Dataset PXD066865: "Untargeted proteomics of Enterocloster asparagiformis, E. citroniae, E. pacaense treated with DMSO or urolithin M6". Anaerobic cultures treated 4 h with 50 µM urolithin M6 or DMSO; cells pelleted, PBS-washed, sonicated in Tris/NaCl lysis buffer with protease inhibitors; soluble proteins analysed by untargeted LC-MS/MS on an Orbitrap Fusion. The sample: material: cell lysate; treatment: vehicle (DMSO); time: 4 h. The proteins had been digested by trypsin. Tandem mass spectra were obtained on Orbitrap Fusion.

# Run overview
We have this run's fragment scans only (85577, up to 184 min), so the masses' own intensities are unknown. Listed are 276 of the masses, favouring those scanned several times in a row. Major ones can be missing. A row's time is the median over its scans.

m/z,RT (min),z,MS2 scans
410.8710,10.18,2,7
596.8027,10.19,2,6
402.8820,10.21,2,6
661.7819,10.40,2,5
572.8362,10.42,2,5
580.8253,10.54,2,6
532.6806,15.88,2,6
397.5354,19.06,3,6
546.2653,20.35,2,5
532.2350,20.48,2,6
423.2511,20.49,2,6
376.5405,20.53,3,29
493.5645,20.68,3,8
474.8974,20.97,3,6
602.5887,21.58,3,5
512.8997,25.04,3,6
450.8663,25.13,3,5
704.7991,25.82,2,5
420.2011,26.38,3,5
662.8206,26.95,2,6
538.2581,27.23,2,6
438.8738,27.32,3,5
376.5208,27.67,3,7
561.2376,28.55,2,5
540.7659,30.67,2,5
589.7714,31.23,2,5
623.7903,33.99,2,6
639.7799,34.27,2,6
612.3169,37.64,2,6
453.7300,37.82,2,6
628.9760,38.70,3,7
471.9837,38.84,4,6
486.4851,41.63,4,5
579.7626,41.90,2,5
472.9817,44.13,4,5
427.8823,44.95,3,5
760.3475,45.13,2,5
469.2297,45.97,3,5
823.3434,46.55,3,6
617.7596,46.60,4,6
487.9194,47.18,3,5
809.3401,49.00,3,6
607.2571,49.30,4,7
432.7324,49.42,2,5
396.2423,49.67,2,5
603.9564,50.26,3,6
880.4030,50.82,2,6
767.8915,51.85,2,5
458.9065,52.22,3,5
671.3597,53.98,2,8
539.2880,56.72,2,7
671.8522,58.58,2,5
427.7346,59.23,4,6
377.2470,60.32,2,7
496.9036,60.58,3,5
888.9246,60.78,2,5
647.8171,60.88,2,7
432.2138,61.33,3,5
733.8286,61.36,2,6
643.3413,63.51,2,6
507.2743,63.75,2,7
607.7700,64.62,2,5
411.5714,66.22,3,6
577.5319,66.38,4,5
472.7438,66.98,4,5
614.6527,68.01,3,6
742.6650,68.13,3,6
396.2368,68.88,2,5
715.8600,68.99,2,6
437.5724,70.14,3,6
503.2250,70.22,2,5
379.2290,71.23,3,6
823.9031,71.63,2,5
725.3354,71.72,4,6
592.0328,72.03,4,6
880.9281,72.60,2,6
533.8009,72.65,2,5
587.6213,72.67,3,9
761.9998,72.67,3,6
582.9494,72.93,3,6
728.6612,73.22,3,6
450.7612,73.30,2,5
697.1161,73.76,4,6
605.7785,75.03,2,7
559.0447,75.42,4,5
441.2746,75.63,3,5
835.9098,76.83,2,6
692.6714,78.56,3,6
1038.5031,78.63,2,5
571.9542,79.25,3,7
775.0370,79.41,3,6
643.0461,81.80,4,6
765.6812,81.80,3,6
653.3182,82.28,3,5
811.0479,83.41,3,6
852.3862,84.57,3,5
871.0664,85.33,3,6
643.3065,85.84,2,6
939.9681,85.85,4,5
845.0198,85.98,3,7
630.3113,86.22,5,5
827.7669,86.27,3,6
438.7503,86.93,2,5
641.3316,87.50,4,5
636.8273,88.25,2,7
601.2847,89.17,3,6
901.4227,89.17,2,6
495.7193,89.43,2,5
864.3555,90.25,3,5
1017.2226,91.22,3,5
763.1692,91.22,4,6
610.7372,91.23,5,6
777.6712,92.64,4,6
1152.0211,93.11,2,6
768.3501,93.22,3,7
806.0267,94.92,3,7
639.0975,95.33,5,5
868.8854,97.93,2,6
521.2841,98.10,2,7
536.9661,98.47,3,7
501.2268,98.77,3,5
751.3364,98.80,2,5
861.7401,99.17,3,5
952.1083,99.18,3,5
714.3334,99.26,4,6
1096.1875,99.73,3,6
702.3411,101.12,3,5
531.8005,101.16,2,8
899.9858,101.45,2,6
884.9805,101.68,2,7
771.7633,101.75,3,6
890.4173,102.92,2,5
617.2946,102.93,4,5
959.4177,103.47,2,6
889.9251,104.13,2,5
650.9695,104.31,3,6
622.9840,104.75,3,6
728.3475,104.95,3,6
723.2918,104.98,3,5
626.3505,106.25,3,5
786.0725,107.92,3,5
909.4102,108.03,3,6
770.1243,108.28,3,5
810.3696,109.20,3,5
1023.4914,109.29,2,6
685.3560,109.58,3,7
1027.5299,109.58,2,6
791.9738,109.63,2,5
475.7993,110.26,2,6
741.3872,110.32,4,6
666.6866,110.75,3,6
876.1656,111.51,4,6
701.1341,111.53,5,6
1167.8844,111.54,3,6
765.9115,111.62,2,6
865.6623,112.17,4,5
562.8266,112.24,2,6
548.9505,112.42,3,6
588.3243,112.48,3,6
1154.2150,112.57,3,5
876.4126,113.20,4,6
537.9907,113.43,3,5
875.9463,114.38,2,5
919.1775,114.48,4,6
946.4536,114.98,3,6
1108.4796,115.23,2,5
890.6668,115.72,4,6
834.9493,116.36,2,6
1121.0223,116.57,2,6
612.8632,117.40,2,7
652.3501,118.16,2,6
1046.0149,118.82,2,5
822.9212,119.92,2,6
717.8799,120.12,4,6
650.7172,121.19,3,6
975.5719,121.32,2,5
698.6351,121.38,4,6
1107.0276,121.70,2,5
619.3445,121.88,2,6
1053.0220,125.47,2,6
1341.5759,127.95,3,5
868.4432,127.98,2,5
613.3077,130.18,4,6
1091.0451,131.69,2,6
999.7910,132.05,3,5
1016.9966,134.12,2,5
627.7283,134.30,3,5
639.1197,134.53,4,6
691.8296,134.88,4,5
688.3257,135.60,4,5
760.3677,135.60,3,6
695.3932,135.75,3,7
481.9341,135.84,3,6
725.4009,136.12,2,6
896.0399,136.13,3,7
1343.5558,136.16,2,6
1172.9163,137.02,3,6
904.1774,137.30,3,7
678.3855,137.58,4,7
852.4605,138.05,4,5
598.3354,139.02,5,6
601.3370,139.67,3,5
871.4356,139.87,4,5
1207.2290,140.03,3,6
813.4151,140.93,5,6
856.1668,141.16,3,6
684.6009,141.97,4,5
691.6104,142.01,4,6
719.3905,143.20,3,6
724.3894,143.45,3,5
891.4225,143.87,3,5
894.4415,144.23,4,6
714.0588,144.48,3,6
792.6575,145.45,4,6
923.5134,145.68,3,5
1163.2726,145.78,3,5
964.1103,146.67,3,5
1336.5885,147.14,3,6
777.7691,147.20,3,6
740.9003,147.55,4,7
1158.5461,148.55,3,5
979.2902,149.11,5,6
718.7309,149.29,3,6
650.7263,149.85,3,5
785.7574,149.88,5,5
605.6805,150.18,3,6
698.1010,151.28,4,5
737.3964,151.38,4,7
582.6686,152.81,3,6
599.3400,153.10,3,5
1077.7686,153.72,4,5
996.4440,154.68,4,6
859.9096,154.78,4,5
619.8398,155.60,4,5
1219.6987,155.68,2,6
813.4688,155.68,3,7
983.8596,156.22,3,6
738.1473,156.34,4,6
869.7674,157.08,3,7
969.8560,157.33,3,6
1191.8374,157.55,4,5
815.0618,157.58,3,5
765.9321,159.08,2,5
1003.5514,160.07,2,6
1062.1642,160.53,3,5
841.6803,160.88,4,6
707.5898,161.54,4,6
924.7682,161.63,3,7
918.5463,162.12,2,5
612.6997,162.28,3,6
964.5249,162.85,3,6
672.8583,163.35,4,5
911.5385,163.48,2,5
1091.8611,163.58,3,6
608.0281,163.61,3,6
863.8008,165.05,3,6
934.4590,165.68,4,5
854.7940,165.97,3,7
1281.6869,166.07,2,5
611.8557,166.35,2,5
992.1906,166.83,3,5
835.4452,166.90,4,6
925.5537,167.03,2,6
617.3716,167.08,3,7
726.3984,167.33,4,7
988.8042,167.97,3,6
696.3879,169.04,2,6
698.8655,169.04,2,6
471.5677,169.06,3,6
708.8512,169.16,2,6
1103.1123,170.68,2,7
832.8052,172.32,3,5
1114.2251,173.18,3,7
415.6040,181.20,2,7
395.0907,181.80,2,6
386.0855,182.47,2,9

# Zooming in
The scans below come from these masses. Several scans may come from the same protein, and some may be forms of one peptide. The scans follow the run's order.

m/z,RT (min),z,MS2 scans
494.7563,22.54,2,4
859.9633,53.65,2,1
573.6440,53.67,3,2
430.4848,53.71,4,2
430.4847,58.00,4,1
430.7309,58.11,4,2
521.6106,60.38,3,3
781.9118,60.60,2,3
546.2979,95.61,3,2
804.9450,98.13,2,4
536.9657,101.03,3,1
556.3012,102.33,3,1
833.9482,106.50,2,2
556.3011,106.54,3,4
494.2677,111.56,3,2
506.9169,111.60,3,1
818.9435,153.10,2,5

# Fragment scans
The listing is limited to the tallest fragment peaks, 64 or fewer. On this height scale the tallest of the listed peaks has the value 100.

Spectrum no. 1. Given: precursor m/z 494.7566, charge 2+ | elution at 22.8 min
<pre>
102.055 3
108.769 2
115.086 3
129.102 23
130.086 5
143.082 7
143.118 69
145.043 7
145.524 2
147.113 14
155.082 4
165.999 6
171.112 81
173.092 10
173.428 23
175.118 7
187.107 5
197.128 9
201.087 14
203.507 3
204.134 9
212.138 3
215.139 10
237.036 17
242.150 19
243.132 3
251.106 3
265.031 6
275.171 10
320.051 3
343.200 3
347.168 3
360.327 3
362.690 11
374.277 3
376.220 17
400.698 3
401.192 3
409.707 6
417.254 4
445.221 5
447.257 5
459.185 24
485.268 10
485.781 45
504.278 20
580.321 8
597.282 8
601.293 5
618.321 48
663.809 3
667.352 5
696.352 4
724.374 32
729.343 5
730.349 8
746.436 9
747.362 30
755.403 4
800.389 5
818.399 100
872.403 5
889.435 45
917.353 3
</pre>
Peptide: VAAENGATAGK (near certain, 99%)
Fragment matches:
m/z 147.113: y1
m/z 204.134: y2
m/z 275.171: y3
m/z 376.220: y4
m/z 447.257: y5
m/z 504.278: y6
m/z 618.321: y7
m/z 747.362: y8
m/z 818.399: y9
m/z 409.707: y9^2+
m/z 889.435: y10
m/z 445.221: y10^2+
m/z 171.112: b2
m/z 242.150: b3
m/z 129.102: y1-18
m/z 130.086: y1-17
m/z 187.107: y2-17
m/z 601.293: y7-17
m/z 800.389: y9-18
m/z 400.698: y9-18^2+
m/z 401.192: y9-17^2+
m/z 872.403: y10-17
m/z 143.118: a2
m/z 115.086: internal AA-28
m/z 143.082: internal AA
m/z 155.082: internal AT-18
m/z 173.092: internal AT
m/z 201.087: internal AE
m/z 102.055: Imm-E

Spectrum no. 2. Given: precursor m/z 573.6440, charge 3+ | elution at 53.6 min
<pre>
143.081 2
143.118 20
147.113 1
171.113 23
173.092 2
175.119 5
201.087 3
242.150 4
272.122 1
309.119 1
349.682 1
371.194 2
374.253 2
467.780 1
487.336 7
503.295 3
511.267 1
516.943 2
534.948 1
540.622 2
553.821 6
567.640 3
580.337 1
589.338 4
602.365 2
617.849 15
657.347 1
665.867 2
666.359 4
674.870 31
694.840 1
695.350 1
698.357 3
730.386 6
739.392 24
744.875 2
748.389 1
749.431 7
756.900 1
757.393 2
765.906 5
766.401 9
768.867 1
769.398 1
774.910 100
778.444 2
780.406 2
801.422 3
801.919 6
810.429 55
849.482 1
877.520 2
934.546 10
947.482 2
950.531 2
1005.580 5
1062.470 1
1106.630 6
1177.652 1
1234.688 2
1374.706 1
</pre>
Relative to scan 1, this peptide measures about 730.41 Da heavier. Recurring here: that scan's b2 and b3. Moved by the same mass: scan 1's y1 to 877.520 (y7 here), y2 to 934.546 (y8 here), y3 to 1005.580 (y9 here), y4 to 1106.630 (y10 here), y6 to 1234.688 (y12 here).
Peptide: VAAENGATAGKFDLAKR (near certain, 99%)
Fragment matches:
m/z 175.119: y1
m/z 374.253: y3
m/z 487.336: y4
m/z 602.365: y5
m/z 749.431: y6
m/z 877.520: y7
m/z 934.546: y8
m/z 467.780: y8^2+
m/z 1005.580: y9
m/z 503.295: y9^2+
m/z 1106.630: y10
m/z 553.821: y10^2+
m/z 589.338: y11^2+
m/z 1234.688: y12
m/z 617.849: y12^2+
m/z 674.870: y13^2+
m/z 739.392: y14^2+
m/z 774.910: y15^2+
m/z 516.943: y15^3+
m/z 810.429: y16^2+
m/z 540.622: y16^3+
m/z 171.113: b2
m/z 242.150: b3
m/z 371.194: b4
m/z 580.337: y11-18^2+
m/z 665.867: y13-18^2+
m/z 666.359: y13-17^2+
m/z 730.386: y14-18^2+
m/z 765.906: y15-18^2+
m/z 766.401: y15-17^2+
m/z 801.422: y16-18^2+
m/z 801.919: y16-17^2+
m/z 143.118: a2
m/z 567.640: prec-18^3+
m/z 143.081: internal AA
m/z 173.092: internal AT
m/z 201.087: internal AE
m/z 272.122: internal AAE

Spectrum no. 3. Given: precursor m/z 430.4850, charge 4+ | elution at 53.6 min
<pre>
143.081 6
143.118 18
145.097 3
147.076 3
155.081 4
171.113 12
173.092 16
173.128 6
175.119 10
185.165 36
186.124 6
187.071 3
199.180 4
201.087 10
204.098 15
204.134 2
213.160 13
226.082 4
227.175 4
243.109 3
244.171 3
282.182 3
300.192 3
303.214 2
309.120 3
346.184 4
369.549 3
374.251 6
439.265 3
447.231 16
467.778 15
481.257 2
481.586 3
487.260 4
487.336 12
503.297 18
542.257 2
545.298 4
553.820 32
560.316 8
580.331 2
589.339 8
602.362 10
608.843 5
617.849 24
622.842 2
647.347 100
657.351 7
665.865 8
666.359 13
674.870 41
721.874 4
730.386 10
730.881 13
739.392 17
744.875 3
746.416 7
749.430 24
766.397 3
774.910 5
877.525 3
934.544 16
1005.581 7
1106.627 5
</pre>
Same neutral mass as scan 2, in a different charge state and at about the same time. The peaks in common include scan 2's y9^2+, y10, y10^2+, y11^2+, y12^2+, y13^2+, y14^2+ and y15^2+.
Peptide: VAAENGATAGKFDLAKR (near certain, 99%)
Fragment matches:
m/z 175.119: y1
m/z 303.214: y2
m/z 374.251: y3
m/z 487.336: y4
m/z 244.171: y4^2+
m/z 602.362: y5
m/z 749.430: y6
m/z 877.525: y7
m/z 439.265: y7^2+
m/z 934.544: y8
m/z 467.778: y8^2+
m/z 1005.581: y9
m/z 503.297: y9^2+
m/z 1106.627: y10
m/z 553.820: y10^2+
m/z 369.549: y10^3+
m/z 589.339: y11^2+
m/z 617.849: y12^2+
m/z 674.870: y13^2+
m/z 739.392: y14^2+
m/z 774.910: y15^2+
m/z 171.113: b2
m/z 542.257: b6
m/z 580.331: y11-18^2+
m/z 608.843: y12-18^2+
m/z 665.865: y13-18^2+
m/z 666.359: y13-17^2+
m/z 730.386: y14-18^2+
m/z 730.881: y14-17^2+
m/z 766.397: y15-17^2+
m/z 143.118: a2
m/z 143.081: internal AA
m/z 145.097: internal AT-28
m/z 155.081: internal AT-18
m/z 173.092: internal AT
m/z 186.124: internal GK
m/z 201.087: internal AE
m/z 243.109: internal NGA

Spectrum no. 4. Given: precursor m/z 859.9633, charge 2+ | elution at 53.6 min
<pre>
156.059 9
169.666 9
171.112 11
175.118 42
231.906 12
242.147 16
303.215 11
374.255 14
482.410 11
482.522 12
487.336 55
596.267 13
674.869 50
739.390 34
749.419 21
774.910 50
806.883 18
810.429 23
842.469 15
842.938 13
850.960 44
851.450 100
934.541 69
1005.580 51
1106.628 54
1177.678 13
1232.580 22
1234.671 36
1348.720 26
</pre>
The same neutral mass as scan 3, in a different charge state and at about the same time. The peaks in common include that scan's y4, y6, y8, y9, y10, y13^2+, y14^2+ and y15^2+.
Peptide: VAAENGATAGKFDLAKR (near certain, 99%)
Fragment matches:
m/z 175.118: y1
m/z 303.215: y2
m/z 374.255: y3
m/z 487.336: y4
m/z 749.419: y6
m/z 934.541: y8
m/z 1005.580: y9
m/z 1106.628: y10
m/z 1177.678: y11
m/z 1234.671: y12
m/z 1348.720: y13
m/z 674.869: y13^2+
m/z 739.390: y14^2+
m/z 774.910: y15^2+
m/z 810.429: y16^2+
m/z 171.112: b2
m/z 242.147: b3
m/z 1232.580: b13
m/z 596.267: b7-17
m/z 850.960: prec-18^2+
m/z 851.450: prec-17^2+

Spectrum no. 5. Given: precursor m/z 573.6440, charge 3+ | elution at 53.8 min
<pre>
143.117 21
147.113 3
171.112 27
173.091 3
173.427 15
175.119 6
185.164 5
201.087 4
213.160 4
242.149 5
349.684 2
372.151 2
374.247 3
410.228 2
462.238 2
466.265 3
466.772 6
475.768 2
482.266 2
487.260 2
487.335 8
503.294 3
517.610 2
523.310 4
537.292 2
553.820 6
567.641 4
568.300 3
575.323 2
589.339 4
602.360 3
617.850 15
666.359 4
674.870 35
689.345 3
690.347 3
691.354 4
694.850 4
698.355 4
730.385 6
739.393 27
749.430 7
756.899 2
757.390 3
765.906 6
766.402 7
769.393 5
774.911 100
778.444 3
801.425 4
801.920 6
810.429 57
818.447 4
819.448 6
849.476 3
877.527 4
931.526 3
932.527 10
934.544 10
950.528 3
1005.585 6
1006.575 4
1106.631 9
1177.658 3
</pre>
The same precursor as scan 2 and at about the same time. Shared peaks include that scan's y10, y10^2+, y11^2+, y12^2+, y13^2+, y14^2+, y15^2+ and y16^2+.
Peptide: VAAENGATAGKFDLAKR (near certain, 99%)
Fragment matches:
m/z 175.119: y1
m/z 374.247: y3
m/z 487.335: y4
m/z 602.360: y5
m/z 749.430: y6
m/z 877.527: y7
m/z 934.544: y8
m/z 1005.585: y9
m/z 503.294: y9^2+
m/z 1106.631: y10
m/z 553.820: y10^2+
m/z 1177.658: y11
m/z 589.339: y11^2+
m/z 617.850: y12^2+
m/z 674.870: y13^2+
m/z 739.393: y14^2+
m/z 774.911: y15^2+
m/z 810.429: y16^2+
m/z 171.112: b2
m/z 242.149: b3
m/z 666.359: y13-17^2+
m/z 730.385: y14-18^2+
m/z 765.906: y15-18^2+
m/z 766.402: y15-17^2+
m/z 801.425: y16-18^2+
m/z 801.920: y16-17^2+
m/z 143.117: a2
m/z 567.641: prec-18^3+
m/z 173.091: internal AT
m/z 201.087: internal AE
m/z 372.151: internal AENG

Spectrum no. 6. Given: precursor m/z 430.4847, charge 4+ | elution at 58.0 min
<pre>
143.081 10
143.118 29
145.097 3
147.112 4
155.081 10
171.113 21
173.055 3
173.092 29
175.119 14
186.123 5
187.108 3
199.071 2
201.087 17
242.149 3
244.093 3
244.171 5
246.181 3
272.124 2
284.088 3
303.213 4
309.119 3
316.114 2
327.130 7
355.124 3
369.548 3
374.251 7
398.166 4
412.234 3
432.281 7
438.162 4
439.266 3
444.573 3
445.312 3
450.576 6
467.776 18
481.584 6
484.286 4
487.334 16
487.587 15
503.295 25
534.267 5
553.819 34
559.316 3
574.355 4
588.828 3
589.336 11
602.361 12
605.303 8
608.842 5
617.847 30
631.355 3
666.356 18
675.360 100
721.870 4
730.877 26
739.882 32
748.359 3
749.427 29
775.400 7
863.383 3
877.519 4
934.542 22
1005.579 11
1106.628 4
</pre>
Same neutral mass as scan 2, at another charge, but 4 min later. The peaks in common include that scan's y8, y8^2+, y9, y9^2+, y10, y10^2+, y11^2+ and y12^2+.
Peptide: VAAENGATAGKFDLAKR (near certain, 99%)
Fragment matches:
m/z 175.119: y1
m/z 303.213: y2
m/z 374.251: y3
m/z 487.334: y4
m/z 244.171: y4^2+
m/z 602.361: y5
m/z 749.427: y6
m/z 877.519: y7
m/z 439.266: y7^2+
m/z 934.542: y8
m/z 467.776: y8^2+
m/z 1005.579: y9
m/z 503.295: y9^2+
m/z 1106.628: y10
m/z 553.819: y10^2+
m/z 369.548: y10^3+
m/z 589.336: y11^2+
m/z 617.847: y12^2+
m/z 412.234: y12^3+
m/z 171.113: b2
m/z 242.149: b3
m/z 608.842: y12-18^2+
m/z 666.356: y13-17^2+
m/z 730.877: y14-17^2+
m/z 143.118: a2
m/z 143.081: internal AA
m/z 145.097: internal AT-28
m/z 155.081: internal AT-18
m/z 173.092: internal AT
m/z 186.123: internal GK
m/z 201.087: internal AE
m/z 244.093: internal EN
m/z 272.124: internal AAE

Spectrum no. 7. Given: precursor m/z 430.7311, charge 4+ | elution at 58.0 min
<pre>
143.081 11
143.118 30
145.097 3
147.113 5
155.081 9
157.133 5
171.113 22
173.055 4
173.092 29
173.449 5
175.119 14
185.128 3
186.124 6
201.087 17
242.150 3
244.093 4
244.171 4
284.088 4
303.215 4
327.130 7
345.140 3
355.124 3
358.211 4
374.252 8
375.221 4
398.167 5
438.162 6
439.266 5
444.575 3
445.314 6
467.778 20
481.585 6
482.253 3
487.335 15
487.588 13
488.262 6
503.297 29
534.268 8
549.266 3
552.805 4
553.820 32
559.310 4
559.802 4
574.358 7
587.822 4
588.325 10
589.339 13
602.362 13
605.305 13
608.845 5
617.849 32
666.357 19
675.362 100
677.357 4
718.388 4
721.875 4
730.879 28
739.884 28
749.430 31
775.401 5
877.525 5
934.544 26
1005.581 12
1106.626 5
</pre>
Relative to scan 4, the neutral mass is about 0.98 Da heavier. Shared peaks include scan 4's y1, y2, y3, y4, y6, y8, y9 and y10. Moved by the same mass, divided by the ion's charge: scan 4's y13^2+ to 675.362, y14^2+ to 739.884, y15^2+ to 775.401.
Peptide: VAAEN[Deamidated]GATAGKFDLAKR (near certain, 99%)
Fragment matches:
m/z 175.119: y1
m/z 303.215: y2
m/z 374.252: y3
m/z 487.335: y4
m/z 244.171: y4^2+
m/z 602.362: y5
m/z 749.430: y6
m/z 375.221: y6^2+
m/z 877.525: y7
m/z 439.266: y7^2+
m/z 934.544: y8
m/z 467.778: y8^2+
m/z 1005.581: y9
m/z 503.297: y9^2+
m/z 1106.626: y10
m/z 553.820: y10^2+
m/z 589.339: y11^2+
m/z 617.849: y12^2+
m/z 675.362: y13^2+
m/z 739.884: y14^2+
m/z 775.401: y15^2+
m/z 171.113: b2
m/z 242.150: b3
m/z 608.845: y12-18^2+
m/z 666.357: y13-18^2+
m/z 730.879: y14-18^2+
m/z 143.118: a2
m/z 143.081: internal AA
m/z 145.097: internal AT-28
m/z 155.081: internal AT-18
m/z 157.133: internal LA-28
m/z 173.055: internal N[Deamidated]G
m/z 173.092: internal AT
m/z 185.128: internal LA
m/z 186.124: internal GK
m/z 201.087: internal AE
m/z 244.093: internal N[Deamidated]GA
m/z 345.140: internal N[Deamidated]GAT
m/z 358.211: internal TAGK

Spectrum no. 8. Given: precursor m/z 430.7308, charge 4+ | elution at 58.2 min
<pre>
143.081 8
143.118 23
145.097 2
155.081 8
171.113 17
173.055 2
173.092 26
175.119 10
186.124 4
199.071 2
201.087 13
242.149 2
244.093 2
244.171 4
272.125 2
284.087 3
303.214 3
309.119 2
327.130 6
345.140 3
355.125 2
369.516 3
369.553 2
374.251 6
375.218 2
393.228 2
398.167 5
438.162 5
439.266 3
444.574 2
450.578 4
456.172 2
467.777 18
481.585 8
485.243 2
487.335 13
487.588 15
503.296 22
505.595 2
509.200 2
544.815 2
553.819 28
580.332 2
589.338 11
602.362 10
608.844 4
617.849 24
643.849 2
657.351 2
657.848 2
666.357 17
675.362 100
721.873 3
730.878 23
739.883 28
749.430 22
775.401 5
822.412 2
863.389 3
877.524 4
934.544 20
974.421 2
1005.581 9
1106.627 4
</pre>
The same precursor as scan 7 and at about the same time. The peaks in common include that scan's y9^2+, y10, y10^2+, y11^2+, y12^2+, y13^2+, y14^2+ and y15^2+.
Peptide: VAAEN[Deamidated]GATAGKFDLAKR (near certain, 99%)
Fragment matches:
m/z 175.119: y1
m/z 303.214: y2
m/z 374.251: y3
m/z 487.335: y4
m/z 244.171: y4^2+
m/z 602.362: y5
m/z 749.430: y6
m/z 375.218: y6^2+
m/z 877.524: y7
m/z 439.266: y7^2+
m/z 934.544: y8
m/z 467.777: y8^2+
m/z 1005.581: y9
m/z 503.296: y9^2+
m/z 1106.627: y10
m/z 553.819: y10^2+
m/z 589.338: y11^2+
m/z 393.228: y11^3+
m/z 617.849: y12^2+
m/z 675.362: y13^2+
m/z 450.578: y13^3+
m/z 739.883: y14^2+
m/z 775.401: y15^2+
m/z 171.113: b2
m/z 242.149: b3
m/z 544.815: y10-18^2+
m/z 580.332: y11-18^2+
m/z 608.844: y12-18^2+
m/z 666.357: y13-18^2+
m/z 730.878: y14-18^2+
m/z 143.118: a2
m/z 143.081: internal AA
m/z 145.097: internal AT-28
m/z 155.081: internal AT-18
m/z 173.055: internal N[Deamidated]G
m/z 173.092: internal AT
m/z 186.124: internal GK
m/z 201.087: internal AE
m/z 244.093: internal N[Deamidated]GA
m/z 272.125: internal AAE
m/z 345.140: internal N[Deamidated]GAT

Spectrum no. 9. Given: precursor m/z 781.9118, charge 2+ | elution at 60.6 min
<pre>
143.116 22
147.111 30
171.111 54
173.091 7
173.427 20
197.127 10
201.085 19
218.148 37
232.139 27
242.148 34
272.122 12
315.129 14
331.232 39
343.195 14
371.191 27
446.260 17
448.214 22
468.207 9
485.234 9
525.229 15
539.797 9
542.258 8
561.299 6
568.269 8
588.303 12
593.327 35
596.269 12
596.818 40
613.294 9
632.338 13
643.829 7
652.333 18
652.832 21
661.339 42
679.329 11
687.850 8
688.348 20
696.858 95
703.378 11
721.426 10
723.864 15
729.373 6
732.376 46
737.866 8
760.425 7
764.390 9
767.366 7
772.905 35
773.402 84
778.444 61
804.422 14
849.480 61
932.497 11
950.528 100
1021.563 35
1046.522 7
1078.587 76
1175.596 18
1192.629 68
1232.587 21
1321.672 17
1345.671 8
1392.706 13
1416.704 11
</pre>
Compared with scan 6, this peptide measures about 156.10 Da lighter. Shared peaks include scan 6's b2 and b3. Moved by the same mass: that scan's y2 to 147.111 (y1 here), y3 to 218.148 (y2 here), y4 to 331.232 (y3 here), y5 to 446.260 (y4 here), y6 to 593.327 (y5 here).
Peptide: VAAENGATAGKFDLAK (near certain, 99%)
Fragment matches:
m/z 147.111: y1
m/z 218.148: y2
m/z 331.232: y3
m/z 446.260: y4
m/z 593.327: y5
m/z 721.426: y6
m/z 778.444: y7
m/z 849.480: y8
m/z 950.528: y9
m/z 1021.563: y10
m/z 1078.587: y11
m/z 539.797: y11^2+
m/z 1192.629: y12
m/z 596.818: y12^2+
m/z 1321.672: y13
m/z 661.339: y13^2+
m/z 1392.706: y14
m/z 696.858: y14^2+
m/z 732.376: y15^2+
m/z 171.111: b2
m/z 242.148: b3
m/z 371.191: b4
m/z 485.234: b5
m/z 542.258: b6
m/z 613.294: b7
m/z 1232.587: b13
m/z 1345.671: b14
m/z 1416.704: b15
m/z 1175.596: y12-17
m/z 588.303: y12-17^2+
m/z 652.333: y13-18^2+
m/z 652.832: y13-17^2+
m/z 687.850: y14-18^2+
m/z 688.348: y14-17^2+
m/z 723.864: y15-17^2+
m/z 468.207: b5-17
m/z 525.229: b6-17
m/z 596.269: b7-17
m/z 767.366: b9-18
m/z 143.116: a2
m/z 343.195: a4
m/z 772.905: prec-18^2+
m/z 773.402: prec-17^2+
m/z 173.091: internal AT
m/z 201.085: internal AE
m/z 272.122: internal AAE
m/z 315.129: internal AEN
m/z 448.214: internal GKFD

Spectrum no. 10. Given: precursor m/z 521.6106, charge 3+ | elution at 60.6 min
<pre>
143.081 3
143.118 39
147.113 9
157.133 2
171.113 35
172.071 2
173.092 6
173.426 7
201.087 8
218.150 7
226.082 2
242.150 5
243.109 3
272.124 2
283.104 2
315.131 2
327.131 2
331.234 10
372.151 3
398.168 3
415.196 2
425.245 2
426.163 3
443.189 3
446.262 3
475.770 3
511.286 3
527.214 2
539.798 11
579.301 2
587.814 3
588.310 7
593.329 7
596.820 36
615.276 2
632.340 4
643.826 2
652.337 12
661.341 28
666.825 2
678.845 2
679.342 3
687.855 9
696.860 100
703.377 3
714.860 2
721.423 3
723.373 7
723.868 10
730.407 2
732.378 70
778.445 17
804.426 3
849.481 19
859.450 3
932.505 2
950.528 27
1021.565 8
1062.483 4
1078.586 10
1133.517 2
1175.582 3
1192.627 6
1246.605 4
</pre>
Same neutral mass as scan 9, at another charge and at about the same time. Shared peaks include scan 9's y10, y11, y11^2+, y12, y12^2+, y13^2+, y14^2+ and y15^2+.
Peptide: VAAENGATAGKFDLAK (near certain, 99%)
Fragment matches:
m/z 147.113: y1
m/z 218.150: y2
m/z 331.234: y3
m/z 446.262: y4
m/z 593.329: y5
m/z 721.423: y6
m/z 778.445: y7
m/z 849.481: y8
m/z 425.245: y8^2+
m/z 950.528: y9
m/z 475.770: y9^2+
m/z 1021.565: y10
m/z 511.286: y10^2+
m/z 1078.586: y11
m/z 539.798: y11^2+
m/z 1192.627: y12
m/z 596.820: y12^2+
m/z 661.341: y13^2+
m/z 696.860: y14^2+
m/z 732.378: y15^2+
m/z 171.113: b2
m/z 242.150: b3
m/z 587.814: y12-18^2+
m/z 588.310: y12-17^2+
m/z 652.337: y13-18^2+
m/z 687.855: y14-18^2+
m/z 723.373: y15-18^2+
m/z 723.868: y15-17^2+
m/z 143.118: a2
m/z 143.081: internal AA
m/z 172.071: internal NG
m/z 173.092: internal AT
m/z 201.087: internal AE
m/z 243.109: internal NGA
m/z 272.124: internal AAE
m/z 315.131: internal AEN
m/z 372.151: internal AENG

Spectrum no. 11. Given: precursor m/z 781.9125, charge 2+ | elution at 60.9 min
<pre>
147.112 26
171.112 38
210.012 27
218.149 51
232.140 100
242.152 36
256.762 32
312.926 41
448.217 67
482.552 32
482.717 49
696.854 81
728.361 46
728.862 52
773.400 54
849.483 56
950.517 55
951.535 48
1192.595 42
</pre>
The same neutral mass as scan 10, in a different charge state and at about the same time. The peaks in common include scan 10's b2, b3, y1, y2, y8, y9 and y14^2+.
Peptide: VAAENGATAGKFDLAK (very likely, 90%)
Fragment matches:
m/z 147.112: y1
m/z 218.149: y2
m/z 849.483: y8
m/z 950.517: y9
m/z 696.854: y14^2+
m/z 171.112: b2
m/z 242.152: b3
m/z 773.400: prec-17^2+
m/z 448.217: internal GKFD

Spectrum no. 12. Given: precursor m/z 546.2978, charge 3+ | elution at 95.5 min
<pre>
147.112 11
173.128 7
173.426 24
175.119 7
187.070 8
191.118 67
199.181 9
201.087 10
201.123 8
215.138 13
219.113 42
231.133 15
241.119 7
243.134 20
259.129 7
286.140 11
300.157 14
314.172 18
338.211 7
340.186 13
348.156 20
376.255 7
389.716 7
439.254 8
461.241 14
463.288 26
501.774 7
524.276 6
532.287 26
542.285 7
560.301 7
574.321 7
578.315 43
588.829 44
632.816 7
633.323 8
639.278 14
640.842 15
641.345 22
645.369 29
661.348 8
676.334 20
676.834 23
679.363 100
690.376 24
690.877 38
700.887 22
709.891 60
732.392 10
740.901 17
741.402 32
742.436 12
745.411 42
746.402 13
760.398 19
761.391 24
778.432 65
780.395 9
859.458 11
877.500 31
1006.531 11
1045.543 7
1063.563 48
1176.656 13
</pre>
Peptide: FAELLGEVVTS[Formyl]STKK (very likely, 85%) / another sequence or form (long shot, 15%)
Fragment matches:
m/z 147.112: y1
m/z 376.255: y3
m/z 463.288: y4
m/z 578.315: y5
m/z 679.363: y6
m/z 340.186: y6^2+
m/z 778.432: y7
m/z 389.716: y7^2+
m/z 877.500: y8
m/z 439.254: y8^2+
m/z 1063.563: y10
m/z 532.287: y10^2+
m/z 1176.656: y11
m/z 588.829: y11^2+
m/z 645.369: y12^2+
m/z 709.891: y13^2+
m/z 745.411: y14^2+
m/z 219.113: b2
m/z 348.156: b3
m/z 461.241: b4
m/z 574.321: b5
m/z 859.458: b8
m/z 560.301: y5-18
m/z 661.348: y6-18
m/z 1045.543: y10-18
m/z 700.887: y13-18^2+
m/z 191.118: a2
m/z 173.128: internal VT-28
m/z 187.070: internal GE
m/z 201.087: internal AE
m/z 201.123: internal VT
m/z 215.138: internal EL-28
m/z 243.134: internal EL
m/z 286.140: internal GEV
m/z 300.157: internal LGE
m/z 314.172: internal AEL

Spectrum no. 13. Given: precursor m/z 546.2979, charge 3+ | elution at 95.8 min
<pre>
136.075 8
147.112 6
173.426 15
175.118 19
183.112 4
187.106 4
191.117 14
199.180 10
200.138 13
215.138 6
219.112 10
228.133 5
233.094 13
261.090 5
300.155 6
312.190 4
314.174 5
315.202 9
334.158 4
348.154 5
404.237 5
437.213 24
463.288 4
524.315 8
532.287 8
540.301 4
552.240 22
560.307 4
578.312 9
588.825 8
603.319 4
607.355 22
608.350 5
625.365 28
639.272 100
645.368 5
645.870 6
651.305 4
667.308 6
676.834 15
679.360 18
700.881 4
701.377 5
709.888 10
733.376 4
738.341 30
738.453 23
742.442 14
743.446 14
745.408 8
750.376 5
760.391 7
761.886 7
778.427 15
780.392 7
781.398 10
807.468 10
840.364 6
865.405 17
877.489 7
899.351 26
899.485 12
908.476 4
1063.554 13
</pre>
Same precursor as scan 12 and at about the same time. Recurring here: scan 12's y7, y8, y10, y10^2+, y11^2+, y12^2+, y13^2+ and y14^2+.
Peptide: FAELLGEVVTS[Formyl]STKK (likely, 75%) / FAELLGEVVTSS[Formyl]TKK (long shot, 10%) / another sequence or form (long shot, 15%)
Fragment matches (top candidate):
m/z 147.112: y1
m/z 463.288: y4
m/z 578.312: y5
m/z 679.360: y6
m/z 778.427: y7
m/z 877.489: y8
m/z 1063.554: y10
m/z 532.287: y10^2+
m/z 588.825: y11^2+
m/z 645.368: y12^2+
m/z 709.888: y13^2+
m/z 745.408: y14^2+
m/z 219.112: b2
m/z 348.154: b3
m/z 760.391: b7
m/z 560.307: y5-18
m/z 700.881: y13-18^2+
m/z 701.377: y13-17^2+
m/z 191.117: a2
m/z 300.155: internal LGE
m/z 645.870: y12^2+ iso1

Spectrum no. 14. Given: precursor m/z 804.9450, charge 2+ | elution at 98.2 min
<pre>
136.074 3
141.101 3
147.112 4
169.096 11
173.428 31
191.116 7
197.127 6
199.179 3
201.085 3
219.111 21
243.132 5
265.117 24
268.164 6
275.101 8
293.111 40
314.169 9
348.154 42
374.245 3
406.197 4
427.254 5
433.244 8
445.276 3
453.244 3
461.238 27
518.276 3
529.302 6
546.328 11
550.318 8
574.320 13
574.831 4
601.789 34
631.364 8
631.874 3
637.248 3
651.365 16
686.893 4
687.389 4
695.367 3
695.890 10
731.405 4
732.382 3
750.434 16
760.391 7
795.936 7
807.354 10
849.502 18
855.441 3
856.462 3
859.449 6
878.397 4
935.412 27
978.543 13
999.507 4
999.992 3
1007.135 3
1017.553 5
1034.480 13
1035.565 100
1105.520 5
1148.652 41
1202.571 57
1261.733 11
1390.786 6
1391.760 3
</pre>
Relative to scan 12, this peptide measures about 28.00 Da lighter. Recurring here: scan 12's b2, b3, b4, b5, b8 and y1. Shifted by that mass: that scan's y5 to 550.318, y6 to 651.365, y7 to 750.434, y8 to 849.502, y10 to 1035.565.
Peptide: FAELLGEVVTSSTKK (near certain, 99%)
Fragment matches:
m/z 147.112: y1
m/z 550.318: y5
m/z 651.365: y6
m/z 750.434: y7
m/z 849.502: y8
m/z 978.543: y9
m/z 1035.565: y10
m/z 1148.652: y11
m/z 574.831: y11^2+
m/z 1261.733: y12
m/z 631.364: y12^2+
m/z 1390.786: y13
m/z 695.890: y13^2+
m/z 731.405: y14^2+
m/z 219.111: b2
m/z 348.154: b3
m/z 461.238: b4
m/z 574.320: b5
m/z 760.391: b7
m/z 859.449: b8
m/z 445.276: y4-18
m/z 1017.553: y10-18
m/z 686.893: y13-18^2+
m/z 191.116: a2
m/z 433.244: a4
m/z 546.328: a5
m/z 795.936: prec-18^2+
m/z 201.085: internal AE
m/z 243.132: internal EL
m/z 314.169: internal AEL
m/z 427.254: internal AELL
m/z 687.389: y13-18^2+ iso1

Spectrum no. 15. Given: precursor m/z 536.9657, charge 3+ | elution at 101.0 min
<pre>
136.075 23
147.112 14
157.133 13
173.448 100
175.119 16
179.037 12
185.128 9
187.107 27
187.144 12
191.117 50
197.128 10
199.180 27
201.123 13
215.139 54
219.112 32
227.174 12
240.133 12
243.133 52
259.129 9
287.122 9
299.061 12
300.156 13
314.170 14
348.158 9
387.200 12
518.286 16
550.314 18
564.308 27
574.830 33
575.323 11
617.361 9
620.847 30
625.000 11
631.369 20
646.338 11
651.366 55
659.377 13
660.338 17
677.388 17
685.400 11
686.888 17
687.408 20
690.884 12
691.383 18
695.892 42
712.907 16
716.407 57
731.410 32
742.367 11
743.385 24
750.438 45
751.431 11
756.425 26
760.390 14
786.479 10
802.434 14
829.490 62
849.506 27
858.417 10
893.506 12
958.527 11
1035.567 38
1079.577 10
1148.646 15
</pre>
Same neutral mass as scan 14, at another charge, but 3 min later. Recurring here: scan 14's y7, y8, y10, y11, y11^2+, y12^2+, y13^2+ and y14^2+.
Peptide: FAELLGEVVTSSTKK (near certain, 99%)
Fragment matches:
m/z 147.112: y1
m/z 550.314: y5
m/z 651.366: y6
m/z 750.438: y7
m/z 849.506: y8
m/z 1035.567: y10
m/z 518.286: y10^2+
m/z 1148.646: y11
m/z 574.830: y11^2+
m/z 631.369: y12^2+
m/z 695.892: y13^2+
m/z 731.410: y14^2+
m/z 219.112: b2
m/z 348.158: b3
m/z 760.390: b7
m/z 958.527: b9
m/z 686.888: y13-18^2+
m/z 742.367: b7-18
m/z 191.117: a2
m/z 300.156: internal LGE
m/z 314.170: internal AEL

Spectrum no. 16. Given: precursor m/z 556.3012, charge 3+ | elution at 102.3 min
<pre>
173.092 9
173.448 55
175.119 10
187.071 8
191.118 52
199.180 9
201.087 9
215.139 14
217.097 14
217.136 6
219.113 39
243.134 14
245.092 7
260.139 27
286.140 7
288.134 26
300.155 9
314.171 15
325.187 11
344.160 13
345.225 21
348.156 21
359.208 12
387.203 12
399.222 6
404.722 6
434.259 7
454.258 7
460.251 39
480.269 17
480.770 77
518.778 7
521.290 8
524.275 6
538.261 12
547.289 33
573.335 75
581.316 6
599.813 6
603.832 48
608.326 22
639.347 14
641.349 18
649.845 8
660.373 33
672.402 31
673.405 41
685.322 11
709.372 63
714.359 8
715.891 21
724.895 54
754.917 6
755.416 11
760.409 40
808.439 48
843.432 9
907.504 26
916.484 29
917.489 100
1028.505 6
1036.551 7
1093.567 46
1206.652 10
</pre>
Relative to scan 14, the neutral mass is about 58.01 Da heavier. The peaks in common include scan 14's b2 and b3. Moved by the same mass: that scan's y5 to 608.326, y6 to 709.372, y7 to 808.439, y8 to 907.504, y9 to 1036.551.
Peptide: FAELLGEVVTSSTK[Carboxymethyl]K (likely, 65%) / FAELLGEVVTSSTKK[Carboxymethyl] (long shot, 5%) / another sequence or form (long shot, 30%)
Fragment matches (top candidate):
m/z 434.259: y3
m/z 521.290: y4
m/z 608.326: y5
m/z 709.372: y6
m/z 808.439: y7
m/z 404.722: y7^2+
m/z 907.504: y8
m/z 454.258: y8^2+
m/z 1036.551: y9
m/z 518.778: y9^2+
m/z 1093.567: y10
m/z 547.289: y10^2+
m/z 1206.652: y11
m/z 603.832: y11^2+
m/z 660.373: y12^2+
m/z 724.895: y13^2+
m/z 760.409: y14^2+
m/z 219.113: b2
m/z 348.156: b3
m/z 715.891: y13-18^2+
m/z 191.118: a2
m/z 173.092: internal AE-28
m/z 187.071: internal GE
m/z 201.087: internal AE
m/z 215.139: internal EL-28
m/z 243.134: internal EL
m/z 286.140: internal GEV
m/z 300.155: internal LGE
m/z 314.171: internal AEL
m/z 399.222: internal LGEV

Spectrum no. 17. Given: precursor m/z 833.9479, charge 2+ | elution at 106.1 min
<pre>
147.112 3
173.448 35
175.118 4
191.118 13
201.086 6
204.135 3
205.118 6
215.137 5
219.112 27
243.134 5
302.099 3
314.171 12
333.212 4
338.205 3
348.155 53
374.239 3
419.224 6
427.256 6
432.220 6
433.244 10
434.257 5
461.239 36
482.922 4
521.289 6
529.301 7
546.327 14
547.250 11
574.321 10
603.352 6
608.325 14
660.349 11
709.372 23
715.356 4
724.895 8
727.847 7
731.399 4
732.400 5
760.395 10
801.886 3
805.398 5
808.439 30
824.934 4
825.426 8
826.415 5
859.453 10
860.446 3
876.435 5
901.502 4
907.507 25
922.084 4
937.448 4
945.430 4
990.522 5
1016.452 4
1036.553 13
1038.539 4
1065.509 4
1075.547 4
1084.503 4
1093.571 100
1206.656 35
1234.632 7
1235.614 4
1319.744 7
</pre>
Compared with scan 14, the neutral mass is about 58.01 Da heavier. The peaks in common include that scan's b2, b3, b4, b5, b8 and y1. Shifted by that mass: scan 14's y5 to 608.325, y6 to 709.372, y7 to 808.439, y8 to 907.507, y9 to 1036.553.
Peptide: FAELLGEVVTSSTK[Carboxymethyl]K (likely, 65%) / FAELLGEVVTSSTKK[Carboxymethyl] (long shot, 10%) / another sequence or form (long shot, 25%)
Fragment matches (top candidate):
m/z 147.112: y1
m/z 333.212: y2
m/z 434.257: y3
m/z 521.289: y4
m/z 608.325: y5
m/z 709.372: y6
m/z 808.439: y7
m/z 907.507: y8
m/z 1036.553: y9
m/z 1093.571: y10
m/z 1206.656: y11
m/z 1319.744: y12
m/z 724.895: y13^2+
m/z 219.112: b2
m/z 348.155: b3
m/z 461.239: b4
m/z 574.321: b5
m/z 859.453: b8
m/z 191.118: a2
m/z 433.244: a4
m/z 546.327: a5
m/z 824.934: prec-18^2+
m/z 825.426: prec-17^2+
m/z 201.086: internal AE
m/z 215.137: internal EL-28
m/z 243.134: internal EL
m/z 314.171: internal AEL
m/z 427.256: internal AELL

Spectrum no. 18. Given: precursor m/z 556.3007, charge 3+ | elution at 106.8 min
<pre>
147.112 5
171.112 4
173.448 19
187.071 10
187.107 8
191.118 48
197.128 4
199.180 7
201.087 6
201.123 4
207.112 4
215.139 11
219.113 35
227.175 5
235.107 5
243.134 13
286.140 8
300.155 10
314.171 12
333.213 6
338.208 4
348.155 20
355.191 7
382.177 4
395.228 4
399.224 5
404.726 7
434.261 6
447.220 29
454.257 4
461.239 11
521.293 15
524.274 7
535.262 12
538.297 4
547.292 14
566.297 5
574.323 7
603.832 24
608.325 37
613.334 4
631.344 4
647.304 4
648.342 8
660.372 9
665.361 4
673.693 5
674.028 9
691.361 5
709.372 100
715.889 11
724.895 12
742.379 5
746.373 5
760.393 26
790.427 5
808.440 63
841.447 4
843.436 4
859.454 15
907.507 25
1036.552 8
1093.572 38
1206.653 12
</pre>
Against scan 14, the neutral mass is about 58.00 Da heavier. Shared peaks include scan 14's b2, b3, b4, b5, b7, b8 and y1. Moved by the same mass: scan 14's y5 to 608.325, y6 to 709.372, y7 to 808.440, y8 to 907.507, y9 to 1036.552.
Peptide: FAELLGEVVTSSTK[Carboxymethyl]K (likely, 65%) / FAELLGEVVTSSTKK[Carboxymethyl] (long shot, 5%) / another sequence or form (long shot, 30%)
Fragment matches (top candidate):
m/z 147.112: y1
m/z 333.213: y2
m/z 434.261: y3
m/z 521.293: y4
m/z 608.325: y5
m/z 709.372: y6
m/z 355.191: y6^2+
m/z 808.440: y7
m/z 404.726: y7^2+
m/z 907.507: y8
m/z 454.257: y8^2+
m/z 1036.552: y9
m/z 1093.572: y10
m/z 547.292: y10^2+
m/z 1206.653: y11
m/z 603.832: y11^2+
m/z 660.372: y12^2+
m/z 724.895: y13^2+
m/z 219.113: b2
m/z 348.155: b3
m/z 461.239: b4
m/z 574.323: b5
m/z 631.344: b6
m/z 760.393: b7
m/z 859.454: b8
m/z 691.361: y6-18
m/z 790.427: y7-18
m/z 715.889: y13-18^2+
m/z 613.334: b6-18
m/z 742.379: b7-18
m/z 841.447: b8-18
m/z 191.118: a2
m/z 171.112: internal LG
m/z 187.071: internal GE
m/z 199.180: internal LL-28
m/z 201.087: internal AE
m/z 201.123: internal VT
m/z 215.139: internal EL-28
m/z 227.175: internal LL
m/z 243.134: internal EL
m/z 286.140: internal GEV
m/z 300.155: internal LGE
m/z 314.171: internal AEL
m/z 399.224: internal LGEV

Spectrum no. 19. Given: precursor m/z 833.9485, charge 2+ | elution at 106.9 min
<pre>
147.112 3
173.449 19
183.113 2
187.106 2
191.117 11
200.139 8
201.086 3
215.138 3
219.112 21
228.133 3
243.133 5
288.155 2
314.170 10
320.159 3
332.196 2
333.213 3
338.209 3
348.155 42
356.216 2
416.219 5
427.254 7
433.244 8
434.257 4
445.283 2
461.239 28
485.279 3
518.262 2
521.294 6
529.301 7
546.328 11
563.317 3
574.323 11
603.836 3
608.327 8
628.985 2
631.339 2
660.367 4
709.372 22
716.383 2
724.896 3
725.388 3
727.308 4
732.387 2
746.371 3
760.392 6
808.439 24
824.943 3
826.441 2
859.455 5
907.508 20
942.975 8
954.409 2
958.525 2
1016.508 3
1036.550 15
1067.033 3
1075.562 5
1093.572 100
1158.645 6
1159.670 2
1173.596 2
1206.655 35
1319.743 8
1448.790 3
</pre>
Against scan 14, the neutral mass is about 58.01 Da heavier. Recurring here: that scan's b2, b3, b4, b5, b7, b8 and y1. Shifted by that mass: that scan's y5 to 608.327, y6 to 709.372, y7 to 808.439, y8 to 907.508, y9 to 1036.550.
Peptide: FAELLGEVVTSSTK[Carboxymethyl]K (likely, 70%) / another sequence or form (long shot, 30%)
Fragment matches:
m/z 147.112: y1
m/z 333.213: y2
m/z 434.257: y3
m/z 521.294: y4
m/z 608.327: y5
m/z 709.372: y6
m/z 808.439: y7
m/z 907.508: y8
m/z 1036.550: y9
m/z 1093.572: y10
m/z 1206.655: y11
m/z 603.836: y11^2+
m/z 1319.743: y12
m/z 660.367: y12^2+
m/z 1448.790: y13
m/z 724.896: y13^2+
m/z 219.112: b2
m/z 348.155: b3
m/z 461.239: b4
m/z 574.323: b5
m/z 631.339: b6
m/z 760.392: b7
m/z 859.455: b8
m/z 958.525: b9
m/z 1075.562: y10-18
m/z 716.383: y13-17^2+
m/z 191.117: a2
m/z 320.159: a3
m/z 433.244: a4
m/z 546.328: a5
m/z 732.387: a7
m/z 824.943: prec-18^2+
m/z 201.086: internal AE
m/z 215.138: internal EL-28
m/z 243.133: internal EL
m/z 288.155: internal TK[Carboxymethyl]
m/z 314.170: internal AEL
m/z 338.209: internal ELL-18
m/z 356.216: internal ELL
m/z 427.254: internal AELL

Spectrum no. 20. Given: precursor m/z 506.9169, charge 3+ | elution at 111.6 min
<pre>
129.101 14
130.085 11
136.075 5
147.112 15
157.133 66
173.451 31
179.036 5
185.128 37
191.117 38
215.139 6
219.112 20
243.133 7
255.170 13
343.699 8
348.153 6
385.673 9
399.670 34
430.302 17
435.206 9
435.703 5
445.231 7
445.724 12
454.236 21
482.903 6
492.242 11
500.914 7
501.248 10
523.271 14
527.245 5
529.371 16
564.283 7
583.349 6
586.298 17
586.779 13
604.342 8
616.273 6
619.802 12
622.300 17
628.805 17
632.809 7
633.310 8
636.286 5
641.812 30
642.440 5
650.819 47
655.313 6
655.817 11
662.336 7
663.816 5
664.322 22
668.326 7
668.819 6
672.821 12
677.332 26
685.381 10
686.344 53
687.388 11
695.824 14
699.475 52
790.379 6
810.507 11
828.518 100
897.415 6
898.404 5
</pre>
Peptide: FAELLGEVVTSSTK, carrying a calcium ion in place of two protons (+37.947 Da) at an undetermined site (toss-up, 40%) / another sequence or form (toss-up, 60%)
Fragment matches:
m/z 147.112: y1
m/z 523.271: y5
m/z 586.298: y11^2+
m/z 650.819: y12^2+
m/z 686.344: y13^2+
m/z 219.112: b2
m/z 348.153: b3
m/z 897.415: b8
m/z 129.101: y1-18
m/z 130.085: y1-17
m/z 604.342: y6-18
m/z 435.703: y8-18^2+
m/z 641.812: y12-18^2+
m/z 677.332: y13-18^2+
m/z 191.117: a2
m/z 500.914: prec-18^3+
m/z 501.248: prec-17^3+

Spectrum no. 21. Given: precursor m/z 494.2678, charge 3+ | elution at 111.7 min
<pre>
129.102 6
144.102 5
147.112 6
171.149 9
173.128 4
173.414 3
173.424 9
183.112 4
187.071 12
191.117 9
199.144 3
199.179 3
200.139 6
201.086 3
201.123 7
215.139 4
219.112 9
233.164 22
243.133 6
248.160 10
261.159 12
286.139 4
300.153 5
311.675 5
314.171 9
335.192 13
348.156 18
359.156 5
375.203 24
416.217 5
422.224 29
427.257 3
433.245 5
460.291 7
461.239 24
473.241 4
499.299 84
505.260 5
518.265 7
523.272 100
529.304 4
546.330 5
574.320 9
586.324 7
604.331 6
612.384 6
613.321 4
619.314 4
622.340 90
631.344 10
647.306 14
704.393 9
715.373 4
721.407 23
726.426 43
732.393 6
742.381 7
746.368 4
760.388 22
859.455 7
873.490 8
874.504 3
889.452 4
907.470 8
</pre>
Relative to scan 15, the neutral mass is about 128.09 Da lighter. Shared peaks include scan 15's b2, b3, b7 and y1. Shifted by that mass: scan 15's y5 to 422.224 (y4 here), y6 to 523.272 (y5 here), y7 to 622.340 (y6 here), y8 to 721.407 (y7 here), y10 to 907.470 (y9 here).
Peptide: FAELLGEVVTSSTK (near certain, 99%)
Fragment matches:
m/z 147.112: y1
m/z 248.160: y2
m/z 335.192: y3
m/z 422.224: y4
m/z 523.272: y5
m/z 622.340: y6
m/z 311.675: y6^2+
m/z 721.407: y7
m/z 907.470: y9
m/z 219.112: b2
m/z 348.156: b3
m/z 461.239: b4
m/z 574.320: b5
m/z 631.344: b6
m/z 760.388: b7
m/z 859.455: b8
m/z 129.102: y1-18
m/z 505.260: y5-18
m/z 604.331: y6-18
m/z 742.381: b7-18
m/z 191.117: a2
m/z 433.245: a4
m/z 546.330: a5
m/z 732.393: a7
m/z 171.149: internal VV-28
m/z 173.128: internal VT-28
m/z 183.112: internal VT-18
m/z 187.071: internal GE
m/z 199.144: internal VV
m/z 201.086: internal AE
m/z 201.123: internal VT
m/z 215.139: internal EL-28
m/z 243.133: internal EL
m/z 286.139: internal GEV
m/z 300.153: internal LGE
m/z 314.171: internal AEL
m/z 427.257: internal AELL

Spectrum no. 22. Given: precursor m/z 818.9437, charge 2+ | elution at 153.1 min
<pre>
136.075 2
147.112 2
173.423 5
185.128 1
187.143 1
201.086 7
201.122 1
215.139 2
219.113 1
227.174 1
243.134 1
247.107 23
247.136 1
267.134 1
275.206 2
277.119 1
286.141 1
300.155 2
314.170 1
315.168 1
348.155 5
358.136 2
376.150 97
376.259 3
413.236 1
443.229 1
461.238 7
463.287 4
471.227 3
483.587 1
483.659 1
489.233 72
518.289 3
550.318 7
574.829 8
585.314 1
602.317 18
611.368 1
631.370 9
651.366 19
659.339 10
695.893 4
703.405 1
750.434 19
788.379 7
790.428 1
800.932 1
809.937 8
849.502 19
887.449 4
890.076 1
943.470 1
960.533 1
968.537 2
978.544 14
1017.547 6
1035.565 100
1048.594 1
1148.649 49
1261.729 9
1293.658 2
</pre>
The same neutral mass as scan 12, in a different charge state, but 58 min later. A modification may sit on another residue here, which would move the fragments between the two sites. The peaks in common include that scan's y1, y3 and y4.
Peptide: [Formyl]-FAELLGEVVTSSTKK (very likely, 90%)
Fragment matches:
m/z 147.112: y1
m/z 275.206: y2
m/z 376.259: y3
m/z 463.287: y4
m/z 550.318: y5
m/z 651.366: y6
m/z 750.434: y7
m/z 849.502: y8
m/z 978.544: y9
m/z 1035.565: y10
m/z 518.289: y10^2+
m/z 1148.649: y11
m/z 574.829: y11^2+
m/z 1261.729: y12
m/z 631.370: y12^2+
m/z 695.893: y13^2+
m/z 247.107: b2
m/z 376.150: b3
m/z 489.233: b4
m/z 602.317: b5
m/z 659.339: b6
m/z 788.379: b7
m/z 887.449: b8
m/z 960.533: y9-18
m/z 1017.547: y10-18
m/z 358.136: b3-18
m/z 471.227: b4-18
m/z 219.113: a2
m/z 348.155: a3
m/z 461.238: a4
m/z 809.937: prec-18^2+
m/z 201.086: internal AE
m/z 201.122: internal VT
m/z 215.139: internal EL-28
m/z 227.174: internal LL
m/z 243.134: internal EL
m/z 286.141: internal GEV
m/z 300.155: internal LGE
m/z 314.170: internal AEL
m/z 413.236: internal ELLG

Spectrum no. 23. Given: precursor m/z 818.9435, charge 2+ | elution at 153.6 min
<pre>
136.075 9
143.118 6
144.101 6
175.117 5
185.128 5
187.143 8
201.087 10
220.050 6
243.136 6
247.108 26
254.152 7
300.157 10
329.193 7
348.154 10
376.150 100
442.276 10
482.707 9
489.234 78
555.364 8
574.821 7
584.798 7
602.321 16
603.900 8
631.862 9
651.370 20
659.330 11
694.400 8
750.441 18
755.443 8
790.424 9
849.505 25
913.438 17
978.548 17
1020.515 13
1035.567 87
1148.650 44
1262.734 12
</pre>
Same precursor as scan 22 and at about the same time. Recurring here: that scan's b4, b5, y6, y7, y8, y9, y10 and y11.
Peptide: [Formyl]-FAELLGEVVTSSTKK (very likely, 90%)
Fragment matches:
m/z 651.370: y6
m/z 750.441: y7
m/z 849.505: y8
m/z 978.548: y9
m/z 1035.567: y10
m/z 1148.650: y11
m/z 247.108: b2
m/z 376.150: b3
m/z 489.234: b4
m/z 602.321: b5
m/z 348.154: a3
m/z 201.087: internal AE
m/z 243.136: internal EL
m/z 300.157: internal LGE

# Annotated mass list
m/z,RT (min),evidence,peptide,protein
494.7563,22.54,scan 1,VAAENGATAGK,NADH peroxidase (A0A3E2VDW9)
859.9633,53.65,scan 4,VAAENGATAGKFDLAKR,NADH peroxidase (A0A3E2VDW9)
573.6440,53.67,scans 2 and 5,VAAENGATAGKFDLAKR,NADH peroxidase (A0A3E2VDW9)
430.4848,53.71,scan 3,VAAENGATAGKFDLAKR,NADH peroxidase (A0A3E2VDW9)
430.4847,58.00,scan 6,VAAENGATAGKFDLAKR,NADH peroxidase (A0A3E2VDW9)
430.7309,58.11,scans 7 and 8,VAAEN[Deamidated]GATAGKFDLAKR,NADH peroxidase (A0A3E2VDW9)
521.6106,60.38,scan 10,VAAENGATAGKFDLAK,NADH peroxidase (A0A3E2VDW9)
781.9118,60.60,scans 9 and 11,VAAENGATAGKFDLAK,NADH peroxidase (A0A3E2VDW9)
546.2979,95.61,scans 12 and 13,FAELLGEVVTS[Formyl]STKK,NADH peroxidase (A0A3E2VDW9)
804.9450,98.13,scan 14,FAELLGEVVTSSTKK,NADH peroxidase (A0A3E2VDW9)
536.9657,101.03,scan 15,FAELLGEVVTSSTKK,NADH peroxidase (A0A3E2VDW9)
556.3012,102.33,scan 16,FAELLGEVVTSSTK[Carboxymethyl]K (uncertain),"NADH peroxidase (A0A3E2VDW9), if the peptide is right"
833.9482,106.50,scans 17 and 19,FAELLGEVVTSSTK[Carboxymethyl]K (uncertain),"NADH peroxidase (A0A3E2VDW9), if the peptide is right"
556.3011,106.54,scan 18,FAELLGEVVTSSTK[Carboxymethyl]K (uncertain),"NADH peroxidase (A0A3E2VDW9), if the peptide is right"
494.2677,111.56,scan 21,FAELLGEVVTSSTK,NADH peroxidase (A0A3E2VDW9)
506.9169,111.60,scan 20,FAELLGEVVTSSTK + a calcium ion in place of two protons (+37.947 Da) (site open) (only a guess),"NADH peroxidase (A0A3E2VDW9), if the peptide is right"
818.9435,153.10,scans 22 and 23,[Formyl]-FAELLGEVVTSSTKK,NADH peroxidase (A0A3E2VDW9)

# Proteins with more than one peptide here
- Scans 1, 2, 3, 4, 5, 6, 7, 8, 9, 10, 11, 12, 13, 14, 15, 21, 22 and 23: 5 peptides of NADH peroxidase (ABID13_001869, A0A3E2VDW9, Enterocloster citroniae). These scans cover residues 109-123 and 129-145 of its 181 residues. Scans 16, 17, 18, 19 and 20 may belong here too.